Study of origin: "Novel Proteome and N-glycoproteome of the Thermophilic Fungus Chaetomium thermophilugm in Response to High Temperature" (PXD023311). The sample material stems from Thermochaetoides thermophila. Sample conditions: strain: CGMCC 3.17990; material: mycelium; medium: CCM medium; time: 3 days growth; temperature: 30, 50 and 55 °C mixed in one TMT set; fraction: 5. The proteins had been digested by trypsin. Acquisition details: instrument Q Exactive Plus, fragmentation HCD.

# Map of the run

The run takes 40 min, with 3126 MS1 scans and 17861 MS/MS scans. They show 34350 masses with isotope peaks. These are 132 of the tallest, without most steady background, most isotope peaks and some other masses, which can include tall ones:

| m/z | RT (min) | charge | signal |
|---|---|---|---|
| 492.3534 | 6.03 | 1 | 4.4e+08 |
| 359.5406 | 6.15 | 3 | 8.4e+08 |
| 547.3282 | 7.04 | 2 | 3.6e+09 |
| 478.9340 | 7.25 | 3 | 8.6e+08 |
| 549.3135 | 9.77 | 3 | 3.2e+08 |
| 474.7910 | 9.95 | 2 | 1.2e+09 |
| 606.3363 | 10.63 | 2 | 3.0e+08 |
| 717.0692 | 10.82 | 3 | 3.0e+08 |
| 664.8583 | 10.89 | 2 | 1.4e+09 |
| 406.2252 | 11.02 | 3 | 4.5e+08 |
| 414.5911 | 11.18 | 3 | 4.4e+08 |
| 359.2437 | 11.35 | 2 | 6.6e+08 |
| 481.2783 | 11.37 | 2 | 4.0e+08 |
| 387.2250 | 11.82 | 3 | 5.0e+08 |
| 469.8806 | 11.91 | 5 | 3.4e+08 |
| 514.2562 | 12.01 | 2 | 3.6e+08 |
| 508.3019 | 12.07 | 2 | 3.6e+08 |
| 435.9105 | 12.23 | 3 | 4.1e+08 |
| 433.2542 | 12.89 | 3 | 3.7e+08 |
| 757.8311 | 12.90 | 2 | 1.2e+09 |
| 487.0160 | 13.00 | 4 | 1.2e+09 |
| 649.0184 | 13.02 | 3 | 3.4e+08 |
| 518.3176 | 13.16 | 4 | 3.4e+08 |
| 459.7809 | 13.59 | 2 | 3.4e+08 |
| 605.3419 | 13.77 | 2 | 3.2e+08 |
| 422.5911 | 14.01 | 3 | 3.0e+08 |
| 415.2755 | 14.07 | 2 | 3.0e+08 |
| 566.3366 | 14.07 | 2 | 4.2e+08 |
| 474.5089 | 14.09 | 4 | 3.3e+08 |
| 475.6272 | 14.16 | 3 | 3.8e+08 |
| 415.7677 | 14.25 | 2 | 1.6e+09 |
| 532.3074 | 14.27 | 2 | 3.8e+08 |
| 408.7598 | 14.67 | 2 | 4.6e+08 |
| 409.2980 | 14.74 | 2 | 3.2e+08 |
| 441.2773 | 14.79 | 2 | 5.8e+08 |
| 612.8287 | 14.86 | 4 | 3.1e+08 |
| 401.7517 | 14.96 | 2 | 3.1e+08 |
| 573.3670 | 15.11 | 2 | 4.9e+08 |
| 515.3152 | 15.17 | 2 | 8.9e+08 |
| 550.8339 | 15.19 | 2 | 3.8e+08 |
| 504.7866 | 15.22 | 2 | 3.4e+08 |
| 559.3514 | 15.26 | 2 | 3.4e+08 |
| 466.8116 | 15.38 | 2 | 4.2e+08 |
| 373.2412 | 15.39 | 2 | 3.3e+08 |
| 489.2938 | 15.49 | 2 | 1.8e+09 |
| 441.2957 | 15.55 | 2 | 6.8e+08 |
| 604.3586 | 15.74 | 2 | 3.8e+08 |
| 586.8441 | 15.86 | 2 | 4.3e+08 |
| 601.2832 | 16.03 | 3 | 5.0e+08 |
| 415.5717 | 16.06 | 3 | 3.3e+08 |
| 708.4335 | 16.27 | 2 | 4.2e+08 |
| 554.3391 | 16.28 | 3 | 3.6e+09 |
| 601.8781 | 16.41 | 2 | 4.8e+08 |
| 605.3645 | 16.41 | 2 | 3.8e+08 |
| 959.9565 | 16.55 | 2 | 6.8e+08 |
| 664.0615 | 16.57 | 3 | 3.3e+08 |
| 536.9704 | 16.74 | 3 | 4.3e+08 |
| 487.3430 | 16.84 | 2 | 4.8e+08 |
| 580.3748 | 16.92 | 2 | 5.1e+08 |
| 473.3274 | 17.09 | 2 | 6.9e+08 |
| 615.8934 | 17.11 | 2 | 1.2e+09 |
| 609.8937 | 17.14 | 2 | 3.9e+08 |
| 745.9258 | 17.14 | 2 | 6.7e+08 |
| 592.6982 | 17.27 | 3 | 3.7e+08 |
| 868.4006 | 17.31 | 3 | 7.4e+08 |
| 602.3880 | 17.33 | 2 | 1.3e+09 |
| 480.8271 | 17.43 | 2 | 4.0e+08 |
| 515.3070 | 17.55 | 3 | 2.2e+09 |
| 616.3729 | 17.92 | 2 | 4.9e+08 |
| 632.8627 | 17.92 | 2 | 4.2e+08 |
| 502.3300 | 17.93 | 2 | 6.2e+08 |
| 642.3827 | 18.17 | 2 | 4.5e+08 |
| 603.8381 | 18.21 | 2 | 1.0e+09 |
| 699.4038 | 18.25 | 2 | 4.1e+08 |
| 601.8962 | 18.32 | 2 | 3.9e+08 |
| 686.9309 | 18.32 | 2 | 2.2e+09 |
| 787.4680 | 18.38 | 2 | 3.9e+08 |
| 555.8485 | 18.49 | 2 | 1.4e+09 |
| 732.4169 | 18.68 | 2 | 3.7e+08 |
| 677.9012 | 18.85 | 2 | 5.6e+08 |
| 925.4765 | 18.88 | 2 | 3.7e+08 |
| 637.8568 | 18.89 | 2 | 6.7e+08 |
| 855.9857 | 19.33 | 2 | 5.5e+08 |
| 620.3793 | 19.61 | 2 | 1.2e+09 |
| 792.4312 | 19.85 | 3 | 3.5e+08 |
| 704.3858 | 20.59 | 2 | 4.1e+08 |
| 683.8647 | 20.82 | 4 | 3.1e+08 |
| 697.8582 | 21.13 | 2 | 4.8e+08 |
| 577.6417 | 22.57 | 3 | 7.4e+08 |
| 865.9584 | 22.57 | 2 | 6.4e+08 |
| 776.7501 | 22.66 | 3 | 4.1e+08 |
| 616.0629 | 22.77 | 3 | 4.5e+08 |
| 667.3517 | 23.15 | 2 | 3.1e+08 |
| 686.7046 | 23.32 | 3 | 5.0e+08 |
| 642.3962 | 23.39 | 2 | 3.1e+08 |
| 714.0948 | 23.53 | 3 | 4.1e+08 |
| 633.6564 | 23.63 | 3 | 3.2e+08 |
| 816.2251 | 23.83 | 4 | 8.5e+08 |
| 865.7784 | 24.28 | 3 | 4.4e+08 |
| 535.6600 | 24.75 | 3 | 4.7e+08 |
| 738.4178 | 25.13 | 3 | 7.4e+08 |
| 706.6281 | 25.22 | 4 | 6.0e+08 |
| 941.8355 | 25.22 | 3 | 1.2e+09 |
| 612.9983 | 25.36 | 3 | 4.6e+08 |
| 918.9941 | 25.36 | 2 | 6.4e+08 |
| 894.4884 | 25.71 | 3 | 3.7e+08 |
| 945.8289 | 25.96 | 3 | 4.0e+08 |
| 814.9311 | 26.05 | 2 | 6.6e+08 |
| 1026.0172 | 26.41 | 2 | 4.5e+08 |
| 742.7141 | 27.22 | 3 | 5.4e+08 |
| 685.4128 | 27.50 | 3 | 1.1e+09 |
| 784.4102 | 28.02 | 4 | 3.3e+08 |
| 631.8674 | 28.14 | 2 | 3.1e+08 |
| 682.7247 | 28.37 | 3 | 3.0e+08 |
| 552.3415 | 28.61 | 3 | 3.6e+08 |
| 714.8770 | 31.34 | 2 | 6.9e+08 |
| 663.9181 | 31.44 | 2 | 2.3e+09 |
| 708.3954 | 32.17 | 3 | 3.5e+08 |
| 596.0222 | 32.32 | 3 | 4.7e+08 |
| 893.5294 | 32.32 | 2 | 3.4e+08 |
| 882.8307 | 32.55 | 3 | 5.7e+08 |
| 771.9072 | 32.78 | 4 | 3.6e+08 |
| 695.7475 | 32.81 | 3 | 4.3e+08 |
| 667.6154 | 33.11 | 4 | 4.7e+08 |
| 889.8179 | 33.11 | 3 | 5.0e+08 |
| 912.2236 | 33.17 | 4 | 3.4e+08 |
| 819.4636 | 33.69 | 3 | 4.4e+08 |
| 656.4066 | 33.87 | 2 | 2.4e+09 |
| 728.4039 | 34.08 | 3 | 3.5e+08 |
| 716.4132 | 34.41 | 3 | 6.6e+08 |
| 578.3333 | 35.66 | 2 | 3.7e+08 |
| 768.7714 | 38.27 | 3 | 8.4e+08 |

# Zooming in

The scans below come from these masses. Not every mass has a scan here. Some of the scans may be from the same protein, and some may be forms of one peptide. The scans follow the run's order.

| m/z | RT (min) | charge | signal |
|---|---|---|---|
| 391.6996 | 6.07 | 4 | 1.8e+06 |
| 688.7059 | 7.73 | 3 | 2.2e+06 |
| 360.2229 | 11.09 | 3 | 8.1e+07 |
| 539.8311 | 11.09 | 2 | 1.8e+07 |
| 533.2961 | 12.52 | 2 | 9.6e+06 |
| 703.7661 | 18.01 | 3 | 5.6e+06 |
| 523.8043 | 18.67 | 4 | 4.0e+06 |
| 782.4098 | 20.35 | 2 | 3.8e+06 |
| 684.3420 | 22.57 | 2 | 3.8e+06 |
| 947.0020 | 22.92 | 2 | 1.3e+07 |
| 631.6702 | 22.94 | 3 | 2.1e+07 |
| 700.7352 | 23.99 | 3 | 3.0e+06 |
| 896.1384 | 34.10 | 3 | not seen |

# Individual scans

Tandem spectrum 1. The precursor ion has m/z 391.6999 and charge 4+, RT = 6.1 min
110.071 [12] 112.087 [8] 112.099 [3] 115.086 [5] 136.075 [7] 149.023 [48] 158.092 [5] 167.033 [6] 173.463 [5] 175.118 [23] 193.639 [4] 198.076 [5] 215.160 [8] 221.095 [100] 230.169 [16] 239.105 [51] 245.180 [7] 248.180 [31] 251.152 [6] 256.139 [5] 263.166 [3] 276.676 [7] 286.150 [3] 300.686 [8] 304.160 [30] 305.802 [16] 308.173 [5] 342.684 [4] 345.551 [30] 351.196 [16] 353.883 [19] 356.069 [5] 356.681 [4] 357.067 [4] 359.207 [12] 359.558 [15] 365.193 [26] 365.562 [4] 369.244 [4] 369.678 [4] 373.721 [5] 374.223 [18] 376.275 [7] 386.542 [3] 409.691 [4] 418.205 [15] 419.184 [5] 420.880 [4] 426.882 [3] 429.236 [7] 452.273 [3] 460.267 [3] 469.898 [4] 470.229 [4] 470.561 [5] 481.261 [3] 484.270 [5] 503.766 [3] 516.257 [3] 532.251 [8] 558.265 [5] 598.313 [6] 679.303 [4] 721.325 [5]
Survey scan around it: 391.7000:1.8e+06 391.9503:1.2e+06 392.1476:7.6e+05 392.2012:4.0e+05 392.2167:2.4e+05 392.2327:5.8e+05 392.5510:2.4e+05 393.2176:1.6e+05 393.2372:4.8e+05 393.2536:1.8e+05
First choice: [+229.1629]-RDNNPYRDER
Estimated probability: 0.99
Assigned peaks: 112.087 imm R-NH3 | 136.075 imm Y | 158.092 y1-NH3 | 175.118 y1 | 193.639 b1^2+ | 230.169 tag ion | 251.152 b2^2+ | 286.150 y2-H2O | 304.160 y2 | 308.173 b3^2+ | 356.681 b4-NH3^2+ | 365.193 b4^2+ | 369.678 y5^2+ | 409.691 y6-NH3^2+ | 418.205 y6^2+ | 419.184 y3 | 420.880 b8^3+ | 484.270 b2-NH3 | 532.251 y8^2+ | 558.265 y4-NH3 | 598.313 b3-NH3 | 721.325 y5-NH3

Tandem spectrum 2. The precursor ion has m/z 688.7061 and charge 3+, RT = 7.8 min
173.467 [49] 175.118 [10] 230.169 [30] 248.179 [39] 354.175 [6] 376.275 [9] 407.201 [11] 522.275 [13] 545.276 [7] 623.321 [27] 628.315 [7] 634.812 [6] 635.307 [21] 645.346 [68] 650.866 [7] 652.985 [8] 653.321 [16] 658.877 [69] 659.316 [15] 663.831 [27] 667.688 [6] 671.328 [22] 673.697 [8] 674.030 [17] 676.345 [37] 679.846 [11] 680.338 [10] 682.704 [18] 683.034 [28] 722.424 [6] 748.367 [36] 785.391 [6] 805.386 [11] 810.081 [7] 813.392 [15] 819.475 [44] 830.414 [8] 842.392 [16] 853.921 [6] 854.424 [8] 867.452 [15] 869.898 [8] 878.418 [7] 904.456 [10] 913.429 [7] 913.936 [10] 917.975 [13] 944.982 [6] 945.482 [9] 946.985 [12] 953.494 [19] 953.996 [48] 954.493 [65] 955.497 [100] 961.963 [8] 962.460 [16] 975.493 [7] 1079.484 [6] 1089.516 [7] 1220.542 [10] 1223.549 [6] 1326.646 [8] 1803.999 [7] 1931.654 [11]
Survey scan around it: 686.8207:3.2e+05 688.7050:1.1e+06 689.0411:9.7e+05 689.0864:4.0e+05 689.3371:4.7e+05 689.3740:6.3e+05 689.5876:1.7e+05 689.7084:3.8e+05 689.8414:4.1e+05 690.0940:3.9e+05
First choice: [+229.1629]-TSTNDGVANRPASSTK[+229.1629]
Estimated probability: 0.99
Assigned peaks: 230.169 tag ion | 376.275 y1 | 623.321 b10^2+ | 658.877 y11^2+ | 682.704 prec-H2O^3+ | 683.034 prec-NH3^3+ | 722.424 y5 | 748.367 b5 | 785.391 b14-H2O^2+ | 805.386 b6 | 819.475 y6 | 867.452 y15^2+ | 904.456 b7 | 975.493 b8

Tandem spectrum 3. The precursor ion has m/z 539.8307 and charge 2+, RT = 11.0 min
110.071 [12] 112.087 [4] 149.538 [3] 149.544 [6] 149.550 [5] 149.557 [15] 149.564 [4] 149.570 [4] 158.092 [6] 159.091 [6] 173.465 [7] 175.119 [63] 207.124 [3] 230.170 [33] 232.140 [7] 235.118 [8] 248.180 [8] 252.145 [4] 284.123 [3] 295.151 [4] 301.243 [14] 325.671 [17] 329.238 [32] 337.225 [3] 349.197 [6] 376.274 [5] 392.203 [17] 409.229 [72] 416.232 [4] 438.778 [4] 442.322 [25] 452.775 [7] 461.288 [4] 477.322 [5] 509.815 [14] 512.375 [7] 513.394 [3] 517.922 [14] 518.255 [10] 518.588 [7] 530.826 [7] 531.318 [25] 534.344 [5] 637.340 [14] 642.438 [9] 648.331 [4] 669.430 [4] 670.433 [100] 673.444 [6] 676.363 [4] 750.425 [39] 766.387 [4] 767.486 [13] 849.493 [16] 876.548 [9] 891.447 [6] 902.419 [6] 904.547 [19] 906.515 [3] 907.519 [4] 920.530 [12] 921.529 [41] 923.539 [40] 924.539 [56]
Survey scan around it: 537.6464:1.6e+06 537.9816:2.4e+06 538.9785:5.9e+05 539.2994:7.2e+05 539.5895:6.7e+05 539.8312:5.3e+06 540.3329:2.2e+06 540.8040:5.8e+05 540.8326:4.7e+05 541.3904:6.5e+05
First choice: [+229.1629]-VIVEPHR
Estimated probability: 0.95
Assigned peaks: 110.071 imm H | 112.087 imm R-NH3 | 158.092 y1-NH3 | 175.119 y1 | 207.124 PH-CO internal | 230.170 tag ion | 235.118 PH internal | 295.151 y2-NH3 | 301.243 a1 | 329.238 b1 | 392.203 y3-NH3 | 409.229 y3 | 442.322 b2 | 452.775 b6^2+ | 513.394 a3 | 530.826 prec-H2O^2+ | 531.318 prec-NH3^2+ | 637.340 y5 | 642.438 a4 | 670.433 b4 | 750.425 y6 | 767.486 b5 | 876.548 a6 | 904.547 b6

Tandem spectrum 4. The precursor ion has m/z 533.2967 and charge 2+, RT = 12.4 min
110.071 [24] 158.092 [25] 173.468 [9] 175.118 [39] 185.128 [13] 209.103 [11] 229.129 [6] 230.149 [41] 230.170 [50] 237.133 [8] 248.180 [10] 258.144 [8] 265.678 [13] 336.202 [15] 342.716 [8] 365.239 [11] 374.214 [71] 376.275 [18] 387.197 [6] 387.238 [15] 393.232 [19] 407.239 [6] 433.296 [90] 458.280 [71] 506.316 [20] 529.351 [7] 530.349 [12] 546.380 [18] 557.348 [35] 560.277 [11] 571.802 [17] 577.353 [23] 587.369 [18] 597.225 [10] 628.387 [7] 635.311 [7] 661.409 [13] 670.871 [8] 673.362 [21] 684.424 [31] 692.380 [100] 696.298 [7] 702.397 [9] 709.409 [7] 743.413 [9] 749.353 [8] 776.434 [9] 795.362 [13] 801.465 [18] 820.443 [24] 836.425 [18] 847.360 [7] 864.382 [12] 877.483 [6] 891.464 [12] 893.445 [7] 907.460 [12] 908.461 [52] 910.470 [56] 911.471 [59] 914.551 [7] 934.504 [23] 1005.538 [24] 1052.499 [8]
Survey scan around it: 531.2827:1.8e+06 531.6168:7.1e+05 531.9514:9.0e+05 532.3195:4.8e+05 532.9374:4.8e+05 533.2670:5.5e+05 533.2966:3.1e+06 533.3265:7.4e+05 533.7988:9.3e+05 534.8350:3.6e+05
First choice: [+229.1629]-YLADQAR
Estimated probability: 0.99
Assigned peaks: 158.092 y1-NH3 | 175.118 y1 | 229.129 y2-NH3 | 230.170 tag ion | 365.239 a1 | 374.214 y3 | 393.232 b1 | 506.316 b2 | 560.277 y5 | 577.353 b3 | 673.362 y6 | 692.380 b4 | 820.443 b5

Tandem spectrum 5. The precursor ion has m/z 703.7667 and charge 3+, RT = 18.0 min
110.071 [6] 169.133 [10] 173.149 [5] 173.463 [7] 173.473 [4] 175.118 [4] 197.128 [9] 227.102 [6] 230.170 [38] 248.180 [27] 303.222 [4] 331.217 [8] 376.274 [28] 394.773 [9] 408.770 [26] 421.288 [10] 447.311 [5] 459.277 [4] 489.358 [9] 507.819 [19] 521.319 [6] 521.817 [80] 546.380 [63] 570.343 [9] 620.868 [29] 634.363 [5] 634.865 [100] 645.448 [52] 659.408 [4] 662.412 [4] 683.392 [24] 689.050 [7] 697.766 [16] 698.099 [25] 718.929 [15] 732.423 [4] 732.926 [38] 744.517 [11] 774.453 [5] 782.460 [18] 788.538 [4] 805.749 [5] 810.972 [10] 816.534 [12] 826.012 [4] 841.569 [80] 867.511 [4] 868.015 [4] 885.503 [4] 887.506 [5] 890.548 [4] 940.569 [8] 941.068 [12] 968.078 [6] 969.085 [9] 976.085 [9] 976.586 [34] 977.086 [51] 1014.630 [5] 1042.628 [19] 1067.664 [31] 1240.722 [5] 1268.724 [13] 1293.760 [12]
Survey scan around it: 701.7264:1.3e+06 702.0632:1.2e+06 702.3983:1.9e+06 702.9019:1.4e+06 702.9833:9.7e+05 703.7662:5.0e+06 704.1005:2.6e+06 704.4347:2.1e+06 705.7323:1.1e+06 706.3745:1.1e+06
First choice: [+229.1629]-TQK[+229.1629]PEPEPVVGLK[+229.1629]
Estimated probability: 0.99
Assigned peaks: 169.133 PV-CO internal | 197.128 PV internal | 227.102 PE internal | 230.170 tag ion | 303.222 a1 | 331.217 b1 | 376.274 y1 | 408.770 b3^2+ | 421.288 y6^2+ | 459.277 b2 | 489.358 y2 | 521.817 b5^2+ | 546.380 y3 | 570.343 b6^2+ | 634.865 b7^2+ | 645.448 y4 | 683.392 b8^2+ | 697.766 prec-H2O^3+ | 698.099 prec-H2O^3+ isotope | 732.926 b9^2+ | 744.517 y5 | 782.460 b10^2+ | 788.538 a3 | 810.972 b11^2+ | 816.534 b3 | 826.012 y11^2+ | 841.569 y6 | 867.511 b12^2+ | 868.015 b12^2+ isotope | 1014.630 a5 | 1042.628 b5 | 1067.664 y8 | 1240.722 a7 | 1268.724 b7 | 1293.760 y10

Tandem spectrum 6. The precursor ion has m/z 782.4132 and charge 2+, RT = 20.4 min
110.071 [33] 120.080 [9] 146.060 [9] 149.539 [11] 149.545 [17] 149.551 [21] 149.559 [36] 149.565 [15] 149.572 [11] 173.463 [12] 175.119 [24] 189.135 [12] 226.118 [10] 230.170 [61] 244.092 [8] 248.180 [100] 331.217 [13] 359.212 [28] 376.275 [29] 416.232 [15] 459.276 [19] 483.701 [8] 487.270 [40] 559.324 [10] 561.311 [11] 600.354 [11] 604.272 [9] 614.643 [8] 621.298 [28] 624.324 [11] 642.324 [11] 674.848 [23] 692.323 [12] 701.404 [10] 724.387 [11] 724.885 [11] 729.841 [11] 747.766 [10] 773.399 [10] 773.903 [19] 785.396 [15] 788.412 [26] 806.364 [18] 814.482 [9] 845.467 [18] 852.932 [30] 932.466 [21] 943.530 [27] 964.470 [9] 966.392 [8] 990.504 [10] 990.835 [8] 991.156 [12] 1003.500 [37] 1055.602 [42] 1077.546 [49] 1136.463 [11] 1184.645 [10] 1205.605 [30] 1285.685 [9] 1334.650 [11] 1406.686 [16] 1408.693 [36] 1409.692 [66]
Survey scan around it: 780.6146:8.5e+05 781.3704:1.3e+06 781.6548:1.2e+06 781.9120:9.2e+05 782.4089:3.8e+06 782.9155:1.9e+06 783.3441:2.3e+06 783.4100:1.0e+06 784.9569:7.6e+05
First choice: [+229.1629]-EQLTLEPYE[+57.0215]R
Estimated probability: 0.70
Next best: something else, 0.30
Assigned peaks: 175.119 y1 | 230.170 tag ion | 331.217 a1 | 359.212 b1 | 459.276 a2 | 487.270 b2 | 600.354 b3 | 604.272 y4-NH3 | 621.298 y4 | 701.404 b4 | 773.399 prec-H2O^2+ | 773.903 prec-NH3^2+ | 814.482 b5 | 943.530 b6 | 964.470 y7 | 1077.546 y8 | 1205.605 y9

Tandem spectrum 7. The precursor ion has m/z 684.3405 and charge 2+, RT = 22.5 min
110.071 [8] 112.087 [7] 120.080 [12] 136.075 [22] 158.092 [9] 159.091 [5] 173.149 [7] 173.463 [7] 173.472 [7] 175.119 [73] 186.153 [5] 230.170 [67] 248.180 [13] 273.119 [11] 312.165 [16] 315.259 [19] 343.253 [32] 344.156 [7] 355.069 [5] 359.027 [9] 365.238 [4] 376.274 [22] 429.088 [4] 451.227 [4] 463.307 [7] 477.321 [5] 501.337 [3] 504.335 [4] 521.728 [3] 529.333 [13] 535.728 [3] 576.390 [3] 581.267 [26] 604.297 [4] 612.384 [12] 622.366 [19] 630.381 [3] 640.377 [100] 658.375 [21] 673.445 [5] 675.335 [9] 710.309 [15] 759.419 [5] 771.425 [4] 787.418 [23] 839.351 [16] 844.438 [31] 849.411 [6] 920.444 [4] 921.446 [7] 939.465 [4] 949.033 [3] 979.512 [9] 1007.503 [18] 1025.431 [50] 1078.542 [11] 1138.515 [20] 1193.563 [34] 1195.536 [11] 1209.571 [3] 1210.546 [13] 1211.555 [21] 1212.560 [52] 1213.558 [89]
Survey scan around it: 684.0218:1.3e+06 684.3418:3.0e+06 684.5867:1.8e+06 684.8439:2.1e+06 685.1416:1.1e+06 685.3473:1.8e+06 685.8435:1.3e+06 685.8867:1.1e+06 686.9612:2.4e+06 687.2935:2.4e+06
First choice: [+229.1629]-LWEEGYADR
Estimated probability: 0.99
Assigned peaks: 112.087 imm R-NH3 | 136.075 imm Y | 158.092 y1-NH3 | 159.091 imm W | 175.119 y1 | 230.170 tag ion | 273.119 y2-NH3 | 315.259 a1 | 343.253 b1 | 344.156 y3-NH3 | 501.337 a2 | 529.333 b2 | 581.267 y5 | 630.381 a3 | 658.375 b3 | 675.335 prec-H2O^2+ | 710.309 y6 | 759.419 a4 | 787.418 b4 | 839.351 y7 | 844.438 b5 | 979.512 a6 | 1007.503 b6 | 1025.431 y8 | 1078.542 b7 | 1193.563 b8

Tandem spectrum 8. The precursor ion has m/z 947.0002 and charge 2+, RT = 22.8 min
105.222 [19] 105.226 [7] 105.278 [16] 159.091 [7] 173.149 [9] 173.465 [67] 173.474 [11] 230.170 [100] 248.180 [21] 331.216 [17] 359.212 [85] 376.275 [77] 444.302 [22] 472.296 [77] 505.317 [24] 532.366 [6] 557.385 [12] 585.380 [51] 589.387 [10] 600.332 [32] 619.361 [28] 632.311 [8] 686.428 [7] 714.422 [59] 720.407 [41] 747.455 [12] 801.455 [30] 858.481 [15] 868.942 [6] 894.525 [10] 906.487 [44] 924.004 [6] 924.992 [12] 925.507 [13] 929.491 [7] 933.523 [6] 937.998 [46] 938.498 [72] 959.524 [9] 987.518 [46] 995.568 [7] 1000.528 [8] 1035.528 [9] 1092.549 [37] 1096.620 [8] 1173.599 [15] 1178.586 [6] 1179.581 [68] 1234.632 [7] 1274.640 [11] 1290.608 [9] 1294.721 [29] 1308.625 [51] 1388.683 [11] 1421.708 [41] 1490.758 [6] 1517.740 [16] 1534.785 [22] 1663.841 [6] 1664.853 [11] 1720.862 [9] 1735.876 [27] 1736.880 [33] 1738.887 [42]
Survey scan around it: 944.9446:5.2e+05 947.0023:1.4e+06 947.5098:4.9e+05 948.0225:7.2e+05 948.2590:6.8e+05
First choice: [+229.1629]-EIIESGEWTNEK[+229.1629]
Estimated probability: 0.99
Assigned peaks: 159.091 imm W | 230.170 tag ion | 331.216 a1 | 359.212 b1 | 376.275 y1 | 444.302 a2 | 472.296 b2 | 505.317 y2 | 557.385 a3 | 585.380 b3 | 619.361 y3 | 686.428 a4 | 714.422 b4 | 720.407 y4 | 801.455 b5 | 858.481 b6 | 906.487 y5 | 937.998 prec-H2O^2+ | 938.498 prec-H2O^2+ isotope | 959.524 a7 | 987.518 b7 | 1035.528 y6 | 1092.549 y7 | 1173.599 b8 | 1179.581 y8 | 1274.640 b9 | 1290.608 y9-H2O | 1308.625 y9 | 1388.683 b10 | 1421.708 y10 | 1517.740 b11 | 1534.785 y11

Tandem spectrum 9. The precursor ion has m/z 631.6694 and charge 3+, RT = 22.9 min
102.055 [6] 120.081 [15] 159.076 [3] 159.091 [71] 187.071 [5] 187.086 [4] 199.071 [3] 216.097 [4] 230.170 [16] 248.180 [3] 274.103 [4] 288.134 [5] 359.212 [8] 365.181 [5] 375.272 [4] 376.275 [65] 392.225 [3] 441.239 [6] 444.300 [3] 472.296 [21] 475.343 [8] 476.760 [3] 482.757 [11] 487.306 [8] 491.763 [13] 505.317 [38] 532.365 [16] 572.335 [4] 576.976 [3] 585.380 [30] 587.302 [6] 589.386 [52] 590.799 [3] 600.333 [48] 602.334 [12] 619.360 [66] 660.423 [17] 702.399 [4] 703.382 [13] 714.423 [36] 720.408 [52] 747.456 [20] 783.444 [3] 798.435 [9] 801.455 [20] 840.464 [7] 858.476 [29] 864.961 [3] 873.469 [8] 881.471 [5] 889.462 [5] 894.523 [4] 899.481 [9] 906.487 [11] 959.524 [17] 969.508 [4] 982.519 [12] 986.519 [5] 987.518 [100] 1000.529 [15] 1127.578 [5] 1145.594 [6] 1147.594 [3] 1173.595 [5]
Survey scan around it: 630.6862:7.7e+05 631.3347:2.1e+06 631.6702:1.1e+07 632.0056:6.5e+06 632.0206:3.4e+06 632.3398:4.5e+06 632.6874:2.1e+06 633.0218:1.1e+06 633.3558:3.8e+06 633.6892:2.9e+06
The same neutral mass as scan 8, in a different charge state and at about the same time. Recurring here: scan 8's b6, b7, b8, y1, y2, y3, y4 and y5.
First choice: [+229.1629]-EIIESGEWTNEK[+229.1629]
Estimated probability: 0.99
Assigned peaks: 102.055 imm E | 159.076 GE-CO internal | 159.091 imm W | 187.071 GE internal | 216.097 TN internal | 230.170 tag ion | 274.103 ESG internal | 288.134 WT internal | 359.212 b1 | 376.275 y1 | 444.300 a2 | 472.296 b2 | 487.306 y2-H2O | 505.317 y2 | 585.380 b3 | 602.334 y3-NH3 | 619.360 y3 | 702.399 y4-H2O | 703.382 y4-NH3 | 714.423 b4 | 720.408 y4 | 783.444 b5-H2O | 801.455 b5 | 840.464 b6-H2O | 858.476 b6 | 889.462 y5-NH3 | 906.487 y5 | 959.524 a7 | 969.508 b7-H2O | 987.518 b7 | 1173.595 b8

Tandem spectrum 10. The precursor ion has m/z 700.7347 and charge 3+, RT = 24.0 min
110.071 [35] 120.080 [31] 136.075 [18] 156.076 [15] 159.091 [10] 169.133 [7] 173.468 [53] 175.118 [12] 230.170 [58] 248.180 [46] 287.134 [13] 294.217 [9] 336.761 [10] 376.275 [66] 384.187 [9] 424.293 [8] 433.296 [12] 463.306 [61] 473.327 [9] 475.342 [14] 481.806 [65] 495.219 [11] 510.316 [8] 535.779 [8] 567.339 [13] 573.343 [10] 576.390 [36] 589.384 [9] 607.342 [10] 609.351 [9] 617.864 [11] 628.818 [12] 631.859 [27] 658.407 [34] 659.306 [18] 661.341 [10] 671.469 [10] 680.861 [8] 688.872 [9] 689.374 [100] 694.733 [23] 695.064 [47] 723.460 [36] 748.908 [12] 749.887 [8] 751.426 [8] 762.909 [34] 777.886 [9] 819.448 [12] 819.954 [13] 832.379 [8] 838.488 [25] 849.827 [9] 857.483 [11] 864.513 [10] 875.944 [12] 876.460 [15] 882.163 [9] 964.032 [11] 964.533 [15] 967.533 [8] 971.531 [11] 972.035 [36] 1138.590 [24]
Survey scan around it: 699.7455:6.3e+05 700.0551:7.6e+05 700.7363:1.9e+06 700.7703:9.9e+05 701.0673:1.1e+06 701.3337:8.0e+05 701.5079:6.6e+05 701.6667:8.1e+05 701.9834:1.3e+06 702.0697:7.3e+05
First choice: [+229.1629]-K[+229.1629]IFDGNEDFISK[+229.1629]
Estimated probability: 0.99
Assigned peaks: 120.080 imm F | 230.170 tag ion | 294.217 b1^2+ | 376.275 y1 | 424.293 b3^2+ | 463.306 y2 | 481.806 b4^2+ | 510.316 b5^2+ | 567.339 b6^2+ | 576.390 y3 | 631.859 b7^2+ | 680.861 b8-NH3^2+ | 689.374 b8^2+ | 694.733 prec-H2O^3+ | 695.064 prec-NH3^3+ | 723.460 y4 | 762.909 b9^2+ | 819.448 b10^2+ | 819.954 b10^2+ isotope | 838.488 y5 | 967.533 y6 | 1138.590 y8

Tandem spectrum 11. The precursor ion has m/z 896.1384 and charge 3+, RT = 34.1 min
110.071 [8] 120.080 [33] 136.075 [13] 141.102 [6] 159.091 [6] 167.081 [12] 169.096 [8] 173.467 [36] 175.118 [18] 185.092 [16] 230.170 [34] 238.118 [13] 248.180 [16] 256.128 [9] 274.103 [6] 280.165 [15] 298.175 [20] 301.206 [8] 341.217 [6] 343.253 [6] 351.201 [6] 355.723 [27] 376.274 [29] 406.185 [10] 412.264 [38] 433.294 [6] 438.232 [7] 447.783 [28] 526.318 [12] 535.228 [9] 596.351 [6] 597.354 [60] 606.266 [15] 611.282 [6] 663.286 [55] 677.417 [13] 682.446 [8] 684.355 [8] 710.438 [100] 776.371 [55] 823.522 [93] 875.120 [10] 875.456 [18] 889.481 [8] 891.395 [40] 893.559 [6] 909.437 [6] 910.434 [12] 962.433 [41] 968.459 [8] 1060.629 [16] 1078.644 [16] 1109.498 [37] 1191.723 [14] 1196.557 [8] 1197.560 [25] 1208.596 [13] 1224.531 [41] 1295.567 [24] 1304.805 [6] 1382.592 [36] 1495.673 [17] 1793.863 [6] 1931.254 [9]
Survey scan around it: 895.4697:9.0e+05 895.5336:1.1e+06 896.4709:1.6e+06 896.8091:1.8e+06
First choice: [+229.1629]-APQAIIAPSILSADFADLGAEC[+57.0215]AR
Estimated probability: 0.99
Assigned peaks: 120.080 imm F | 141.102 AP-CO internal | 167.081 PS-H2O internal | 169.096 AP internal | 175.118 y1 | 185.092 PS internal | 230.170 tag ion | 238.118 APS-H2O internal | 256.128 APS internal | 274.103 SAD internal | 280.165 PSI-H2O internal | 298.175 PSI internal | 301.206 b1 | 406.185 y3 | 526.318 b3 | 535.228 y4 | 597.354 b4 | 606.266 y5 | 663.286 y6 | 682.446 a5 | 710.438 b5 | 776.371 y7 | 823.522 b6 | 891.395 y8 | 962.433 y9 | 1060.629 b9-H2O | 1078.644 b9 | 1109.498 y10 | 1191.723 b10 | 1224.531 y11 | 1295.567 y12 | 1304.805 b11 | 1382.592 y13 | 1495.673 y14

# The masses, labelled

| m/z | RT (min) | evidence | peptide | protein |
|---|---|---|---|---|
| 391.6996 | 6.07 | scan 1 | [+229.1629]-RDNNPYRDER | 5'-3' exoribonuclease (G0S058) |
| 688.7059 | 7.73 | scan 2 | [+229.1629]-TSTNDGVANRPASSTK[+229.1629] | Putative ARF guanyl-nucleotide exchange factor (G0SB64) |
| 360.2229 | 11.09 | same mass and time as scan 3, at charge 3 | [+229.1629]-VIVEPHR | rRNA 2'-O-methyltransferase fibrillarin (G0SGY2) |
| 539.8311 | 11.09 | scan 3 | [+229.1629]-VIVEPHR | rRNA 2'-O-methyltransferase fibrillarin (G0SGY2) |
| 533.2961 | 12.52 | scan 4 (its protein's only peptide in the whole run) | [+229.1629]-YLADQAR | NADH dehydrogenase [ubiquinone] 1 alpha subcomplex subunit 13 (G0SB83) (rests on one peptide) |
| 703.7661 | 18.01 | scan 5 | [+229.1629]-TQK[+229.1629]PEPEPVVGLK[+229.1629] | Large ribosomal subunit protein uL23m (G0S5K1) |
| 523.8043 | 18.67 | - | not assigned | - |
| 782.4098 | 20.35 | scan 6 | [+229.1629]-EQLTLEPYE[+57.0215]R (uncertain) | rRNA 2'-O-methyltransferase fibrillarin (G0SGY2), if the peptide is right |
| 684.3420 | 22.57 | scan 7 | [+229.1629]-LWEEGYADR | 5'-3' exoribonuclease (G0S058) |
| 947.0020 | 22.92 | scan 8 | [+229.1629]-EIIESGEWTNEK[+229.1629] | Large ribosomal subunit protein uL23m (G0S5K1) |
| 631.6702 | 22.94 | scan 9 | [+229.1629]-EIIESGEWTNEK[+229.1629] | Large ribosomal subunit protein uL23m (G0S5K1) |
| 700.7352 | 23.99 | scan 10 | [+229.1629]-K[+229.1629]IFDGNEDFISK[+229.1629] | Putative ARF guanyl-nucleotide exchange factor (G0SB64) |
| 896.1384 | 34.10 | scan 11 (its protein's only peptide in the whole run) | [+229.1629]-APQAIIAPSILSADFADLGAEC[+57.0215]AR | Ribulose-phosphate 3-epimerase (G0RZI6) (rests on one peptide) |

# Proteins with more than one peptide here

- Scans 1 and 7: 2 peptides of 5'-3' exoribonuclease (CTHT_0008830, G0S058, Chaetomium thermophilum). These scans cover residues 574-582 and 1054-1063 of its 1066 residues.
- Scans 2 and 10: 2 peptides of Putative ARF guanyl-nucleotide exchange factor (CTHT_0049050, G0SB64, Chaetomium thermophilum). These scans cover residues 764-775 and 1323-1338 of its 1592 residues.
- Scans 5, 8 and 9: 2 peptides of Large ribosomal subunit protein uL23m (CTHT_0033240, G0S5K1, Chaetomium thermophilum). These scans cover residues 152-164 and 169-180 of its 200 residues.